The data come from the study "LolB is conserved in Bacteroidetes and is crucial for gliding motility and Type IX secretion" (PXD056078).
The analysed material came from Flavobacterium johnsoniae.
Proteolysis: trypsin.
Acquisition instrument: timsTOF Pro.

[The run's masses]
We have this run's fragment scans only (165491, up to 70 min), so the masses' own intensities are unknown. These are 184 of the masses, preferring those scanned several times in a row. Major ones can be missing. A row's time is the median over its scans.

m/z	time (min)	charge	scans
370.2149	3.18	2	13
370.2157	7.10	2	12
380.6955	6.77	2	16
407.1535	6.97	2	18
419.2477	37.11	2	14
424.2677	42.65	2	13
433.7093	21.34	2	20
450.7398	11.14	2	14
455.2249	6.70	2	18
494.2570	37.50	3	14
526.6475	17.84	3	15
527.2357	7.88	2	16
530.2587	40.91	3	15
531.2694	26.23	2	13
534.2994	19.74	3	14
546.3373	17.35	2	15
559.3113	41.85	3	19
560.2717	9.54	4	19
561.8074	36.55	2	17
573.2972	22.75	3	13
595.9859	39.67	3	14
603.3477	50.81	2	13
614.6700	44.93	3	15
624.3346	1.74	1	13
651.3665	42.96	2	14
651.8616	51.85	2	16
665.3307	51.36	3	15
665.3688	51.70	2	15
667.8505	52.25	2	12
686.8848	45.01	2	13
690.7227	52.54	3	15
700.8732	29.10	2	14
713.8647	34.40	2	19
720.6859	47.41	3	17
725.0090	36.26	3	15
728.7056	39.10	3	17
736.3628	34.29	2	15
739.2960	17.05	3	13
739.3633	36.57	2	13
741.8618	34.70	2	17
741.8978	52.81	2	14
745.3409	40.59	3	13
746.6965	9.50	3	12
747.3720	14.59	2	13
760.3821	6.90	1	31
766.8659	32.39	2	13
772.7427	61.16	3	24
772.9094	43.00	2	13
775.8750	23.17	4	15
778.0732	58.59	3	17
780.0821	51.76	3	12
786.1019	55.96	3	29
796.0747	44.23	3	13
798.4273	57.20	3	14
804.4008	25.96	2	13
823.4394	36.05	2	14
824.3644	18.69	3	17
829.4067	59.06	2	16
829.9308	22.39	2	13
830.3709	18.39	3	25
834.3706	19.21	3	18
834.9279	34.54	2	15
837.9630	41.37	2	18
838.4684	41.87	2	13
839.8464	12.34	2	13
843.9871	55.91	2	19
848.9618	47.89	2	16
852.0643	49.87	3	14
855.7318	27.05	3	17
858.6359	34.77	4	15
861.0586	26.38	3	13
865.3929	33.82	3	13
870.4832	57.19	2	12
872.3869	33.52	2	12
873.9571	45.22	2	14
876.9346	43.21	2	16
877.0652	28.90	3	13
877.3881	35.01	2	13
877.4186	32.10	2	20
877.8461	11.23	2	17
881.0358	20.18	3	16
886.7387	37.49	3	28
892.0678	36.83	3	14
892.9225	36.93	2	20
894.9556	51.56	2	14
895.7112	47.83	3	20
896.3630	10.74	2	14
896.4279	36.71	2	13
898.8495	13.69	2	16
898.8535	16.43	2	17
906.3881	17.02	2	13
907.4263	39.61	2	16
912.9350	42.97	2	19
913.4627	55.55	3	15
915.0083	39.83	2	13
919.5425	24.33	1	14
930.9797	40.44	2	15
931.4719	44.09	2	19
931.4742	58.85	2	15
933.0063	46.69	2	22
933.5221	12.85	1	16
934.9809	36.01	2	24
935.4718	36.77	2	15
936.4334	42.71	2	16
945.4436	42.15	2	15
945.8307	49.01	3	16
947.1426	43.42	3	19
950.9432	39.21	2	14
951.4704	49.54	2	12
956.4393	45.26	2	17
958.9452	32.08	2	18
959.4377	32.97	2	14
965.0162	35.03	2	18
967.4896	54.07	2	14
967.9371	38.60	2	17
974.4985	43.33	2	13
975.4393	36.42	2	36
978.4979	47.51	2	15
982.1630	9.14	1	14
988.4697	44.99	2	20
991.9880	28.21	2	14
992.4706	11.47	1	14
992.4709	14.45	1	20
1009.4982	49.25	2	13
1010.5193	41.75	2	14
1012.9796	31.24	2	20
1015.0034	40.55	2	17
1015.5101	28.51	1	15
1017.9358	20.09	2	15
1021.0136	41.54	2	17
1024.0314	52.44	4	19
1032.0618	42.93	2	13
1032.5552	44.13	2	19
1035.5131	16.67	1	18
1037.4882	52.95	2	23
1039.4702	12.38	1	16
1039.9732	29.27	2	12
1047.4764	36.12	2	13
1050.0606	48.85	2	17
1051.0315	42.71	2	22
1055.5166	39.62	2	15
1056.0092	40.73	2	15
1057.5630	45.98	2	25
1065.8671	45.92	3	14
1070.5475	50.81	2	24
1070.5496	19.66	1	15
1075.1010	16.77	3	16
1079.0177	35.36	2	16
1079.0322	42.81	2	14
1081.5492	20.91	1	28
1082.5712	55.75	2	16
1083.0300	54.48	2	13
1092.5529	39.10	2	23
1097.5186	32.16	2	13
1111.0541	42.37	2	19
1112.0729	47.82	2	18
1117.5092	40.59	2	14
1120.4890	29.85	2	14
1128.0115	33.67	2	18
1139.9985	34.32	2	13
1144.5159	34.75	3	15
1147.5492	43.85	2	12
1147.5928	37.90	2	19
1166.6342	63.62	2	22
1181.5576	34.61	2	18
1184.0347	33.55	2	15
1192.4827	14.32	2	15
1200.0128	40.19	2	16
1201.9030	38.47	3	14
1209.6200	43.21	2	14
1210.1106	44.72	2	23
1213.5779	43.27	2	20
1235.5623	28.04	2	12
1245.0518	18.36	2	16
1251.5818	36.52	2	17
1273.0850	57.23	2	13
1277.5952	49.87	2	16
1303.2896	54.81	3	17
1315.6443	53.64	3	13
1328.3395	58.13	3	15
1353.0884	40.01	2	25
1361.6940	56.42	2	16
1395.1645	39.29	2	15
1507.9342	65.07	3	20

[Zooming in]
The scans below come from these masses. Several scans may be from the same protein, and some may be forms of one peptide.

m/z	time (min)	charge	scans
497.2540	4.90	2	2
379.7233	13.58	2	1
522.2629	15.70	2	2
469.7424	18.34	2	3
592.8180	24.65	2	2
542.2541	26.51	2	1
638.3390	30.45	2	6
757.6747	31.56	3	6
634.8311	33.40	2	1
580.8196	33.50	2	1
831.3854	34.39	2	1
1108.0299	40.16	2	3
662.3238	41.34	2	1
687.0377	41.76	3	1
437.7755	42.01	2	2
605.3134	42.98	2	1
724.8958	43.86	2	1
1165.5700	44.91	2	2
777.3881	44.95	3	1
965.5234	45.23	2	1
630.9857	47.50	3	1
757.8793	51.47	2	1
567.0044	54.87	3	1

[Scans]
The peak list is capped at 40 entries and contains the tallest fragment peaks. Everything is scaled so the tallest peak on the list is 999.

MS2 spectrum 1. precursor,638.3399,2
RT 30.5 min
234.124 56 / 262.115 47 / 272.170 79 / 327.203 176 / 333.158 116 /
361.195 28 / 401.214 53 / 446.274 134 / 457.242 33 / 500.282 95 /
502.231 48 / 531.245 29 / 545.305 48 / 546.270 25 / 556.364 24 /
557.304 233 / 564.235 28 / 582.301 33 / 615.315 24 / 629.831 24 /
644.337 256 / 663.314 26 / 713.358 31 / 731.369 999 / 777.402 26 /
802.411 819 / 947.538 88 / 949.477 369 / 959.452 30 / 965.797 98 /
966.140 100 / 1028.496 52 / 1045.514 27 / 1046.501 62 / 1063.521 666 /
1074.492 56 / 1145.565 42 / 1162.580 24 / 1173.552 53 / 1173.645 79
Ranking:
  LVNFASSGVEPR (confidence 0.99)
Source protein: acetyl-CoA C-acyltransferase (SAMN05444388_102311, A0A1M5IZT2)
Peak identities: y2 (272.170), b3 (327.203), internal NFA (333.158), y3 (401.214), b4-NH3 (457.242), y4 (500.282), b5 (545.305), y5 (557.304), b6-NH3 (615.315), prec-NH3^2+ (629.831), y6 (644.337), y7-H2O (713.358), y7 (731.369), y8 (802.411), y9 (949.477), y10-H2O (1045.514), y10-NH3 (1046.501), y10 (1063.521), y11-NH3 (1145.565), y11 (1162.580)

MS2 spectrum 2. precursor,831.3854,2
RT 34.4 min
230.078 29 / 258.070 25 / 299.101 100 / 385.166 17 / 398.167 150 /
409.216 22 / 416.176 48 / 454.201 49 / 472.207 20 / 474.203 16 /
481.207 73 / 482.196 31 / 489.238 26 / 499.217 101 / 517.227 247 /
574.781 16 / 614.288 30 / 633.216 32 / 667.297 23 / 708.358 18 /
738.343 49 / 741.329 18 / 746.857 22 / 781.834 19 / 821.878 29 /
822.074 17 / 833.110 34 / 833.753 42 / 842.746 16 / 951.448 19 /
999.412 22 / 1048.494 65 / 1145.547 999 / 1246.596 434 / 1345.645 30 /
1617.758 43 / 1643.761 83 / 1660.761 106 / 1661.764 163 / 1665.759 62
Ranking:
  NDSVTPPNVAEEFDK (confidence 0.99)
Source protein: Pimeloyl-ACP methyl ester carboxylesterase (SAMN05444388_10199, A0A1M5FTS3)
Peak identities: b2 (230.078), b3-H2O (299.101), b4-H2O (398.167), y3 (409.216), b4 (416.176), b5-H2O (499.217), b5 (517.227), b6 (614.288), y5 (667.297), y6 (738.343), y8 (951.448), y9 (1048.494), y10 (1145.547), y11 (1246.596), y12 (1345.645), prec (1661.764)

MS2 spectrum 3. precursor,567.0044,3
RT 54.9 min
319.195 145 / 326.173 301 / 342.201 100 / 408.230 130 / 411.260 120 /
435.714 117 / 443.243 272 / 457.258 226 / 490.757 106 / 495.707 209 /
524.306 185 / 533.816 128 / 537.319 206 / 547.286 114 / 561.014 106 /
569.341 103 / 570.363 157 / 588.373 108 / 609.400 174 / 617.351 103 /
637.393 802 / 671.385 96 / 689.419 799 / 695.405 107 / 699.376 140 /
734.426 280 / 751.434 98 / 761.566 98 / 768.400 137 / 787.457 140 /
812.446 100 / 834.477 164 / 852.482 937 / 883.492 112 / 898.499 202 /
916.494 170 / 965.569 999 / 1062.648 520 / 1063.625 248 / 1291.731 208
Ranking:
  VVIPDLPIYTQSILK (confidence 0.90)
Source protein: Pimeloyl-ACP methyl ester carboxylesterase (SAMN05444388_10199, A0A1M5FTS3)
Peak identities: internal IPD (326.173), b5 (524.306), y5-H2O (570.363), y5 (588.373), a6 (609.400), b6 (637.393), y6 (689.419), internal PDLPIY (699.376), y7-H2O (834.477), y7 (852.482), y8 (965.569)

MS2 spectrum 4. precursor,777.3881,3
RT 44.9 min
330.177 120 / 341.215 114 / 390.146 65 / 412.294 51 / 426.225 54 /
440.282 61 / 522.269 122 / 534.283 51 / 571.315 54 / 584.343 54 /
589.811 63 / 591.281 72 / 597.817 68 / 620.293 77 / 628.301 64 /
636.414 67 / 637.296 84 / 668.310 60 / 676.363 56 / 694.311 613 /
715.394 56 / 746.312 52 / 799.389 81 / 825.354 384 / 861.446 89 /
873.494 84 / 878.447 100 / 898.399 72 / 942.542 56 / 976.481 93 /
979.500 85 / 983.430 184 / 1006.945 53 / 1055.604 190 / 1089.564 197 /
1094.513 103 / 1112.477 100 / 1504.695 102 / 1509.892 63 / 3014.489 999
Ranking:
  VAGLVITGSSGLYESAMGDSYPR (confidence 0.90)
Source protein: Pimeloyl-ACP methyl ester carboxylesterase (SAMN05444388_10199, A0A1M5FTS3)
Peak identities: b4 (341.215), a5 (412.294), b5 (440.282), y4 (522.269), b7-H2O (636.414), y5 (637.296), y6 (694.311), y7 (825.354), b11 (942.542), y9 (983.430), b12 (1055.604), y10 (1112.477)

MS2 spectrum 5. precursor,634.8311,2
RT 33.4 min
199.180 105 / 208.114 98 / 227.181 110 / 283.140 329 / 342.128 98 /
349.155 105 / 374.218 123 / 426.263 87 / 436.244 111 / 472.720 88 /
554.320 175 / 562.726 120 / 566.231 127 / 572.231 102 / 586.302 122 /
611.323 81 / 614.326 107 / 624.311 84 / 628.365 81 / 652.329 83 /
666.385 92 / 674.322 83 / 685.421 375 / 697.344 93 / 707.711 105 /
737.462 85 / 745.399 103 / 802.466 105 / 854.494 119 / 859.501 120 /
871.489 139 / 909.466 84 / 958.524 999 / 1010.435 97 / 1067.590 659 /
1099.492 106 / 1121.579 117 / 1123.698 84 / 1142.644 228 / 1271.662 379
Ranking:
  FYSGELNITPK (confidence 0.90)
Source protein: Transcriptional regulator, AraC family (Fjoh_3096, A5FFA5)
Peak identities: a2 (283.140), y8^2+ (436.244), y5-H2O (554.320), b5-H2O (566.231), y6 (685.421), y8 (871.489), y9 (958.524), y10 (1121.579)

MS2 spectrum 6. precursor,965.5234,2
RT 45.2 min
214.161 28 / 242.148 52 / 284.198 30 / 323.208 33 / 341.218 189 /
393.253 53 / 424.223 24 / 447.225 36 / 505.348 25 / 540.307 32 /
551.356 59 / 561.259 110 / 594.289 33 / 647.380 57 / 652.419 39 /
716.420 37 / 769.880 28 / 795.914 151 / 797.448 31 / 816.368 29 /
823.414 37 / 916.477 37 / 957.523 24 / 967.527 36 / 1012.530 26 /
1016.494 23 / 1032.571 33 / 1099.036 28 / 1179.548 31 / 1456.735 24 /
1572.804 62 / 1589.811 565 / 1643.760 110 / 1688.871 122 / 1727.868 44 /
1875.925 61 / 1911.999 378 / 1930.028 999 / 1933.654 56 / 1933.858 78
Ranking:
  QIVPITVEQTFINENGK (confidence 0.90)
Source protein: acetyl-CoA C-acyltransferase (SAMN05444388_102311, A0A1M5IZT2)
Peak identities: b2 (242.148), b3-H2O (323.208), b3 (341.218), y4 (447.225), b5 (551.356), y5 (561.259), y10 (1179.548), y14-NH3 (1572.804), y14 (1589.811), y15 (1688.871), prec (1930.028)

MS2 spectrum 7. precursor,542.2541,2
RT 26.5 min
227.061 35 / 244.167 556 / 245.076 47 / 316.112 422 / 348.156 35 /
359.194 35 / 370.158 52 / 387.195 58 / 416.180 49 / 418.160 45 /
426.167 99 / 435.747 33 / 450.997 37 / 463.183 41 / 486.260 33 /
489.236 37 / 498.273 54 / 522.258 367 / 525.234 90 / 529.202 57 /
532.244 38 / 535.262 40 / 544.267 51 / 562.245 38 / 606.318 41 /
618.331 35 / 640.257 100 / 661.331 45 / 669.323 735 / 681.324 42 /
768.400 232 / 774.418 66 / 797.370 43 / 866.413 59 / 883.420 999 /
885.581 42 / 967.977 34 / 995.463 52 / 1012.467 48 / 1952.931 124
Ranking:
  AEDVFYDPK (confidence 0.99)
Source protein: Pimeloyl-ACP methyl ester carboxylesterase (SAMN05444388_10199, A0A1M5FTS3)
Peak identities: y2 (244.167), internal ED (245.076), b3 (316.112), y3 (359.194), internal FYD (426.167), y4 (522.258), internal DVFY (525.234), b5 (562.245), y5 (669.323), y6 (768.400), y7 (883.420), y8 (1012.467)

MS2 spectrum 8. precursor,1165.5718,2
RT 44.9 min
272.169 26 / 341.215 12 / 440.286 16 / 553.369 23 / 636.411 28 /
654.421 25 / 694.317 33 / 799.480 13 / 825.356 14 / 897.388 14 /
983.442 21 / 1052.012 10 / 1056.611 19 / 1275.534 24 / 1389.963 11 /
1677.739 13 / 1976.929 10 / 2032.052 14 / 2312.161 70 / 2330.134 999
The same neutral mass as scan 4, in a different charge state and at about the same time. Recurring here: scan 4's b4, b5, y6, y7 and y9.
Ranking:
  VAGLVITGSSGLYESAMGDSYPR (confidence 0.90)
Source protein: Pimeloyl-ACP methyl ester carboxylesterase (SAMN05444388_10199, A0A1M5FTS3)
Peak identities: y2 (272.169), b4 (341.215), b5 (440.286), b6 (553.369), b7-H2O (636.411), b7 (654.421), y6 (694.317), y7 (825.356), y9 (983.442), y20^2+ (1052.012), y11 (1275.534), prec (2330.134)

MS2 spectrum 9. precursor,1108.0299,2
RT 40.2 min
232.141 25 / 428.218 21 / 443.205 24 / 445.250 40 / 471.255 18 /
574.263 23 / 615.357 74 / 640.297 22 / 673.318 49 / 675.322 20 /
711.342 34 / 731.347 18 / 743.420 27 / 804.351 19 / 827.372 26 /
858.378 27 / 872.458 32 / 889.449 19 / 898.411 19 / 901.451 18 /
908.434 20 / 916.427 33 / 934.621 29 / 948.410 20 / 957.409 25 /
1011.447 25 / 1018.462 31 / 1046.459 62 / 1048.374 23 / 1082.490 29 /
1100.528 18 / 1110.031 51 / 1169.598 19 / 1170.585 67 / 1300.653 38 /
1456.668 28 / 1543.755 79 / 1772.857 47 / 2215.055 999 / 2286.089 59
Ranking:
  IDDVMVGNAMPEAEQGLNVGR (confidence 0.99)
Source protein: acetyl-CoA C-acyltransferase (SAMN05444388_102311, A0A1M5IZT2)
Peak identities: y2 (232.141), y4-NH3 (428.218), b4 (443.205), y4 (445.250), b5 (574.263), y6 (615.357), b6 (673.318), y7 (743.420), b8-NH3 (827.372), y8 (872.458), b9-NH3 (898.411), b10 (1046.459), y11 (1169.598), y12 (1300.653), y17 (1772.857), prec (2215.055)

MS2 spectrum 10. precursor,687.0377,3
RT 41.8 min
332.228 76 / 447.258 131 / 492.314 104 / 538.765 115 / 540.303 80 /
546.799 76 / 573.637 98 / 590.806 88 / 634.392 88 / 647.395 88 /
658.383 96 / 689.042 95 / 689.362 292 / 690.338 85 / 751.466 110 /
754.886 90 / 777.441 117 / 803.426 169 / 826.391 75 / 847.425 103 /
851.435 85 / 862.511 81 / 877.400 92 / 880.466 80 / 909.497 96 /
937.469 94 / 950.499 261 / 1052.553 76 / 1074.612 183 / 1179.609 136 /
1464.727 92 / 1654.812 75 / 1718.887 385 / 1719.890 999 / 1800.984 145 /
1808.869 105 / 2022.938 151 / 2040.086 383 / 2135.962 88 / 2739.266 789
Ranking:
  QIVPITVEQTFINEN[+0.9840]GKK (confidence 0.98)
Source protein: acetyl-CoA C-acyltransferase (SAMN05444388_102311, A0A1M5IZT2)
Peak identities: y3 (332.228), y4 (447.258), internal PITVE (540.303), y15^3+ (573.637), b6-H2O (634.392), y6 (690.338), b7 (751.466), y13^2+ (754.886), y7 (803.426), y15-NH3^2+ (851.435), b8-H2O (862.511), y16^2+ (909.497), y8 (950.499), y10 (1179.609), y15 (1718.887)

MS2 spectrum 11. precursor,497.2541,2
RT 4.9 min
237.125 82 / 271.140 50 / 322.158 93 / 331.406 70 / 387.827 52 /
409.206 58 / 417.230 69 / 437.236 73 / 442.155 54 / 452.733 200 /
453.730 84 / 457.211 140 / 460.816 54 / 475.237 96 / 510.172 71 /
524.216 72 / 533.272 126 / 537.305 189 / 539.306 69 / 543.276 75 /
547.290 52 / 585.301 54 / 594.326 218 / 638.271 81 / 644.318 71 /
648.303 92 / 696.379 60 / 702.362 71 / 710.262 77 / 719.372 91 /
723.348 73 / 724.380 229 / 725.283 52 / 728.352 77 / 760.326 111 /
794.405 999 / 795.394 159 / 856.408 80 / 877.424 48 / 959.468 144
Ranking:
  AQAEGKFDK (confidence 0.99)
Source protein: acetyl-CoA C-acyltransferase (SAMN05444388_102311, A0A1M5IZT2)
Peak identities: b3 (271.140), y3 (409.206), y8-H2O^2+ (452.733), y4 (537.305), b6 (585.301), y5 (594.326), y7 (794.405)

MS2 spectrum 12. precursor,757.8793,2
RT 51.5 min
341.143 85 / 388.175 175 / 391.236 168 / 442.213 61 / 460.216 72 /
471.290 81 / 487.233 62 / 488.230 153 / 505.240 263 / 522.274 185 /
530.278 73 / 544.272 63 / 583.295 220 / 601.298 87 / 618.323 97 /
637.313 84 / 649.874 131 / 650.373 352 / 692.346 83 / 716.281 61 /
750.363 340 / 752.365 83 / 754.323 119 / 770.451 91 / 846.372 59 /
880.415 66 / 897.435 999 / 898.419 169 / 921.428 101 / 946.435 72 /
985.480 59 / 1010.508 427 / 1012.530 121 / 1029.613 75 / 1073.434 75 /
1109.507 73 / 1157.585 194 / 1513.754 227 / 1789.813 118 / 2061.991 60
Ranking:
  GSVNFIFNNMPFK (confidence 0.99)
Source protein: Transcriptional regulator, AraC family (Fjoh_3096, A5FFA5)
Peak identities: b4-NH3 (341.143), y3 (391.236), b5-H2O (487.233), b5 (505.240), y4 (522.274), b6-NH3 (601.298), b6 (618.323), y6 (750.363), y7-NH3 (880.415), y7 (897.435), y8 (1010.508), y9 (1157.585)

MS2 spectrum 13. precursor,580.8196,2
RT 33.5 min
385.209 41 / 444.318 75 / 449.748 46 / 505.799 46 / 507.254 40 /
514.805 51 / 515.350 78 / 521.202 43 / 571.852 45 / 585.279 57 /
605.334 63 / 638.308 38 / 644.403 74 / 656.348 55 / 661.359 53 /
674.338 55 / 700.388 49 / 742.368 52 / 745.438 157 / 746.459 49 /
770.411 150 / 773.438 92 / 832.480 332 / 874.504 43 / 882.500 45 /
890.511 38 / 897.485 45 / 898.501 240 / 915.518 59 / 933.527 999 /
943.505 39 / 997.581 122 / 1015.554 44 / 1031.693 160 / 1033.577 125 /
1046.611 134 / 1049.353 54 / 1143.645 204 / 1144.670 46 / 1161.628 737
Ranking:
  YVKDFITFK (confidence 0.90)
Source protein: Pimeloyl-ACP methyl ester carboxylesterase (SAMN05444388_10199, A0A1M5FTS3)
Peak identities: y7^2+ (449.748), y6 (770.411), y7 (898.501), y8 (997.581)
Probably mixed in: IITSTEALALK, 2+, precursor 580.35. Ions: y4 (444.318), y8 (832.480), y9 (933.527), y10 (1046.611)

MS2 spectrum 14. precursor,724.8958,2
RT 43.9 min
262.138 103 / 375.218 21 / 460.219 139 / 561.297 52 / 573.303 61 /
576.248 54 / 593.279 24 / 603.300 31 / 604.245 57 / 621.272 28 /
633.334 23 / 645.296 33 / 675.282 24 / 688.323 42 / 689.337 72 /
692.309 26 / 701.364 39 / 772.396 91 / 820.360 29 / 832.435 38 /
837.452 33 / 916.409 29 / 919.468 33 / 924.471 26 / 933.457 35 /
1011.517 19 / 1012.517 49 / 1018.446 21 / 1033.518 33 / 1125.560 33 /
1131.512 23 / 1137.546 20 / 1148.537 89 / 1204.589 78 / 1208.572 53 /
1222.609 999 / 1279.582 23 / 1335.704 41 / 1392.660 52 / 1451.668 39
Ranking:
  LLPNSSLYWIDK (confidence 0.99)
Source protein: Pimeloyl-ACP methyl ester carboxylesterase (SAMN05444388_10199, A0A1M5FTS3)
Peak identities: y2 (262.138), y3 (375.218), y4 (561.297), y10-NH3^2+ (603.300), y6 (837.452), y7 (924.471), y8 (1011.517), y9 (1125.560), y10-H2O (1204.589), y10 (1222.609), y11 (1335.704)

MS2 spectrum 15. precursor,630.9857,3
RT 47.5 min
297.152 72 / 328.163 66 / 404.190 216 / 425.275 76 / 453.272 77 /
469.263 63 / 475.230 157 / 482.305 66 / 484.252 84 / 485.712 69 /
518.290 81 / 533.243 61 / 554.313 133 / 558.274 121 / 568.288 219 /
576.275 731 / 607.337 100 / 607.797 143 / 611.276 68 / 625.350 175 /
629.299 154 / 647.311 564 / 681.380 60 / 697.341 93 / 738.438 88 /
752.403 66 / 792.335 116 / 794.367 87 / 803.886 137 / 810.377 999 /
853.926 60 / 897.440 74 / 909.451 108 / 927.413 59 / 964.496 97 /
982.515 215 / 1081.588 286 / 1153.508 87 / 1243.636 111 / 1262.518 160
Ranking:
  IATPELIDEVYATANDR (confidence 0.99)
Source protein: Pimeloyl-ACP methyl ester carboxylesterase (SAMN05444388_10199, A0A1M5FTS3)
Peak identities: y3 (404.190), internal PELI (453.272), y4 (475.230), y5-H2O (558.274), y5 (576.275), b6-H2O (607.337), b6 (625.350), y6-H2O (629.299), y6 (647.311), internal PELIDE (697.341), b7 (738.438), y7 (810.377), y15^2+ (853.926), y8 (909.451), b9-H2O (964.496), b9 (982.515), b10 (1081.588), y10 (1153.508)

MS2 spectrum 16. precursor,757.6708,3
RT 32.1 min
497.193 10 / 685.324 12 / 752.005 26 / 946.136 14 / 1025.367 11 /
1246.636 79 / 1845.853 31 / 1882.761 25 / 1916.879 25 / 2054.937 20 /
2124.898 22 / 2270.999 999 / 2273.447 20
Ranking:
  C[+57.0215]GHAAMMEHPQEFNEILEK (confidence 0.90)
Source protein: Pimeloyl-ACP methyl ester carboxylesterase (SAMN05444388_10199, A0A1M5FTS3)
Peak identities: b5 (497.193), y17^3+ (685.324), prec-NH3^3+ (752.005), b9 (1025.367), y10 (1246.636), y15 (1845.853), b16 (1882.761), y16 (1916.879), b18 (2124.898), prec (2270.999)

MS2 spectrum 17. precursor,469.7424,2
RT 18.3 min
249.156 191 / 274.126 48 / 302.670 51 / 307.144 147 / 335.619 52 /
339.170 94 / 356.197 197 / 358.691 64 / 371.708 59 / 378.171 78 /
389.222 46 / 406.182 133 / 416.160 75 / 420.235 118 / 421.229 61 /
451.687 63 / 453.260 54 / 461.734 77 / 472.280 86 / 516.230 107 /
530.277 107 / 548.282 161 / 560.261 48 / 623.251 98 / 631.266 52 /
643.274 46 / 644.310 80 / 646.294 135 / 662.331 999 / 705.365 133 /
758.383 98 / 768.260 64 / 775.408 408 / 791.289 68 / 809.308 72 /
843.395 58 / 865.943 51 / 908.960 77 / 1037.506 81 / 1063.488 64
Ranking:
  YLNQIC[+57.0215]K (confidence 0.99)
Source protein: Transcriptional regulator, AraC family (Fjoh_3096, A5FFA5)
Peak identities: a2 (249.156), y2 (307.144), y3 (420.235), y4-H2O (530.277), y4 (548.282), y5 (662.331), y6-NH3 (758.383), y6 (775.408)

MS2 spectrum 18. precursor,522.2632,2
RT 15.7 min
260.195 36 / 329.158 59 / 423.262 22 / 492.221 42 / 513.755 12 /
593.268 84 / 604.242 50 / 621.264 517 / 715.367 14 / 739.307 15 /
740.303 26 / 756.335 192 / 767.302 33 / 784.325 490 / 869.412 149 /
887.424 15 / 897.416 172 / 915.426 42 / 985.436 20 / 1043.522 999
Ranking:
  RGDYEYIK (confidence 0.99)
Source protein: Pimeloyl-ACP methyl ester carboxylesterase (SAMN05444388_10199, A0A1M5FTS3)
Peak identities: y2 (260.195), b3 (329.158), y3 (423.262), b4 (492.221), prec-NH3^2+ (513.755), a5 (593.268), b5-NH3 (604.242), b5 (621.264), y5 (715.367), a6 (756.335), b6-NH3 (767.302), b6 (784.325), y7-H2O (869.412), y7 (887.424), b7 (897.416), prec (1043.522)

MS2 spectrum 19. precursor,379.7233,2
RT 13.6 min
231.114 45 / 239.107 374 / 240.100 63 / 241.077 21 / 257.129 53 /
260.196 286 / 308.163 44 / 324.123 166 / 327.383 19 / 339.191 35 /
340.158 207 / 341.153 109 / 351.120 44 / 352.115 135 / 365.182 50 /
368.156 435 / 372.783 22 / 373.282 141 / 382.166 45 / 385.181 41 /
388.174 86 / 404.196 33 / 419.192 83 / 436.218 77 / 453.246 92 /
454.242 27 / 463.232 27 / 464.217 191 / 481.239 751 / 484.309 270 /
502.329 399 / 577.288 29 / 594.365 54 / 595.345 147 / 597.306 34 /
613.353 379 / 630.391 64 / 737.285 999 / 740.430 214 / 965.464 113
Ranking:
  QAGLELK (confidence 0.60)
  QAGELLK (confidence 0.15)
  anything else (confidence 0.25)
Source protein: a variant or close relative of acetyl-CoA C-acyltransferase (SAMN05444388_102311, A0A1M5IZT2), if the peptide is right
Peak identities under the best match: b3-NH3 (240.100), b3 (257.129), y2 (260.196), b5-H2O (481.239), y4-H2O (484.309), y4 (502.329), y6-NH3 (613.353), y6 (630.391)

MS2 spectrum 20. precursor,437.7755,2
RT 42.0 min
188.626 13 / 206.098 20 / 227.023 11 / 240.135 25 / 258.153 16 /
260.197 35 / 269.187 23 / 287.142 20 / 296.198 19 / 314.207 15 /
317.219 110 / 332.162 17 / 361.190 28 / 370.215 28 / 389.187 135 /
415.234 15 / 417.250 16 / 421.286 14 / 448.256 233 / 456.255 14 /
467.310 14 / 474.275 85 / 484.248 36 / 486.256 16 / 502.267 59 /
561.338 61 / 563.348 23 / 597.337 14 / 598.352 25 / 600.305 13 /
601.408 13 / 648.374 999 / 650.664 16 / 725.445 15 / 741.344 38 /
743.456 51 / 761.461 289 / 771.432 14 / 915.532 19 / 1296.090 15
Ranking:
  LISLMGLK (confidence 0.99)
Source protein: acetyl-CoA C-acyltransferase (SAMN05444388_102311, A0A1M5IZT2)
Peak identities: y2 (260.197), b3-H2O (296.198), b3 (314.207), y3 (317.219), internal SLM (332.162), internal SLMG (389.187), internal LMGL (415.234), y4 (448.256), y5 (561.338), b6-H2O (597.337), y6 (648.374), y7-H2O (743.456), y7 (761.461)

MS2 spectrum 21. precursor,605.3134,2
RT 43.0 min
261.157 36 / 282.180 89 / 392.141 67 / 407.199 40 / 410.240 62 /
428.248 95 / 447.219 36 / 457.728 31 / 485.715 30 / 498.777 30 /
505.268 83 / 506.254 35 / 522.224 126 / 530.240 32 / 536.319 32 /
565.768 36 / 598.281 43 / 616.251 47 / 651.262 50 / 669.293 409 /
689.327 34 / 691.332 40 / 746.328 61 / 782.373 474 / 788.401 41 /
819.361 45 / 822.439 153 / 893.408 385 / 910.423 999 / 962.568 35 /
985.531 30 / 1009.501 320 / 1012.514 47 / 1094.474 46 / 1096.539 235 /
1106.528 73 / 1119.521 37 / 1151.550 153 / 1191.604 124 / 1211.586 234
Ranking:
  LSVQLFDEMK (confidence 0.99)
Source protein: acetyl-CoA C-acyltransferase (SAMN05444388_102311, A0A1M5IZT2)
Peak identities: b3-H2O (282.180), y3 (407.199), b4-H2O (410.240), b4 (428.248), y4 (522.224), y5 (669.293), y6 (782.373), y7-NH3 (893.408), y7 (910.423), y8 (1009.501), y9 (1096.539)

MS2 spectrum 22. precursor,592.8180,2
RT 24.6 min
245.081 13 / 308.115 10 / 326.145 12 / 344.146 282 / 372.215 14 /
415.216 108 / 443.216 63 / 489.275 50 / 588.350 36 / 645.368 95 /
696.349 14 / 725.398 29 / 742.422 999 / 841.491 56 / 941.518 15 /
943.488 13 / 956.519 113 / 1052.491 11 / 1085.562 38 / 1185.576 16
Ranking:
  VEDVPGVTVNR (confidence 0.99)
Source protein: acetyl-CoA C-acyltransferase (SAMN05444388_102311, A0A1M5IZT2)
Peak identities: b3 (344.146), b4 (443.216), y4 (489.275), y5 (588.350), y6 (645.368), y7-NH3 (725.398), y7 (742.422), y8 (841.491), y9 (956.519), y10 (1085.562)

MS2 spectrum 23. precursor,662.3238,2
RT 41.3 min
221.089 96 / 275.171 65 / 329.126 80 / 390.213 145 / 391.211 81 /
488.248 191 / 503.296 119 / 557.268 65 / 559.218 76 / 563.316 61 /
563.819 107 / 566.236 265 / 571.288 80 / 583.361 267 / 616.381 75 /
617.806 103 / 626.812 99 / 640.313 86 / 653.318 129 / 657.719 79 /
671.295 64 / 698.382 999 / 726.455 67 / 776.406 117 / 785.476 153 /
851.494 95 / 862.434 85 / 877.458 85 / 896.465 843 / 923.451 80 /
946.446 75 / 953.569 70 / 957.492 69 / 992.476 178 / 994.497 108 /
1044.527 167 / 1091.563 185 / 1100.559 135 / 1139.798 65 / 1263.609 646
Ranking:
  MTVDTC[+57.0215]IIWGK (confidence 0.99)
Source protein: Pimeloyl-ACP methyl ester carboxylesterase (SAMN05444388_10199, A0A1M5FTS3)
Peak identities: y3 (390.213), y4 (503.296), y5 (616.381), prec-H2O^2+ (653.318), y6 (776.406), y7 (877.458), y8 (992.476), y9 (1091.563)

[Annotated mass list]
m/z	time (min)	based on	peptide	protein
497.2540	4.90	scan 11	AQAEGKFDK	acetyl-CoA C-acyltransferase (A0A1M5IZT2)
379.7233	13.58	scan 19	QAGLELK (uncertain)	a variant or close relative of acetyl-CoA C-acyltransferase (A0A1M5IZT2), if the peptide is right
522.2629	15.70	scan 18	RGDYEYIK	Pimeloyl-ACP methyl ester carboxylesterase (A0A1M5FTS3)
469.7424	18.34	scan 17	YLNQIC[+57.0215]K	Transcriptional regulator, AraC family (A5FFA5)
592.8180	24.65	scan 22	VEDVPGVTVNR	acetyl-CoA C-acyltransferase (A0A1M5IZT2)
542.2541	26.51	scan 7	AEDVFYDPK	Pimeloyl-ACP methyl ester carboxylesterase (A0A1M5FTS3)
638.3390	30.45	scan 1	LVNFASSGVEPR	acetyl-CoA C-acyltransferase (A0A1M5IZT2)
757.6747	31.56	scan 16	C[+57.0215]GHAAMMEHPQEFNEILEK	Pimeloyl-ACP methyl ester carboxylesterase (A0A1M5FTS3)
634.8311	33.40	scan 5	FYSGELNITPK	Transcriptional regulator, AraC family (A5FFA5)
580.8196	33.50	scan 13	YVKDFITFK	Pimeloyl-ACP methyl ester carboxylesterase (A0A1M5FTS3)
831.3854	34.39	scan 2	NDSVTPPNVAEEFDK	Pimeloyl-ACP methyl ester carboxylesterase (A0A1M5FTS3)
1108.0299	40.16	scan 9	IDDVMVGNAMPEAEQGLNVGR	acetyl-CoA C-acyltransferase (A0A1M5IZT2)
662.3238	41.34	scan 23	MTVDTC[+57.0215]IIWGK	Pimeloyl-ACP methyl ester carboxylesterase (A0A1M5FTS3)
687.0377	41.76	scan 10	QIVPITVEQTFINEN[+0.9840]GKK	acetyl-CoA C-acyltransferase (A0A1M5IZT2)
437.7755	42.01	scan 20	LISLMGLK	acetyl-CoA C-acyltransferase (A0A1M5IZT2)
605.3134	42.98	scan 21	LSVQLFDEMK	acetyl-CoA C-acyltransferase (A0A1M5IZT2)
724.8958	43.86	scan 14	LLPNSSLYWIDK	Pimeloyl-ACP methyl ester carboxylesterase (A0A1M5FTS3)
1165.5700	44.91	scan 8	VAGLVITGSSGLYESAMGDSYPR	Pimeloyl-ACP methyl ester carboxylesterase (A0A1M5FTS3)
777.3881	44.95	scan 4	VAGLVITGSSGLYESAMGDSYPR	Pimeloyl-ACP methyl ester carboxylesterase (A0A1M5FTS3)
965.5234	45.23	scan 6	QIVPITVEQTFINENGK	acetyl-CoA C-acyltransferase (A0A1M5IZT2)
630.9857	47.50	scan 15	IATPELIDEVYATANDR	Pimeloyl-ACP methyl ester carboxylesterase (A0A1M5FTS3)
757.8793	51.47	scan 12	GSVNFIFNNMPFK	Transcriptional regulator, AraC family (A5FFA5)
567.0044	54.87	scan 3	VVIPDLPIYTQSILK	Pimeloyl-ACP methyl ester carboxylesterase (A0A1M5FTS3)

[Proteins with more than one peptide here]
- Scans 1, 6, 9, 10, 11, 20, 21 and 22: 8 peptides of acetyl-CoA C-acyltransferase (SAMN05444388_102311, A0A1M5IZT2). These scans cover residues 50-89, 181-207, 276-287 and 358-367 of its 393 residues. Scan 19 may belong here too.
- Scans 2, 3, 4, 7, 8, 13, 14, 15, 16, 18 and 23: 10 peptides of Pimeloyl-ACP methyl ester carboxylesterase (SAMN05444388_10199, A0A1M5FTS3). These scans cover residues 49-63, 72-80, 108-138, 141-166 and 191-247 of its 254 residues.
- Scans 5, 12 and 17: 3 peptides of Transcriptional regulator, AraC family (Fjoh_3096, A5FFA5). These scans cover residues 37-49 and 192-209 of its 273 residues.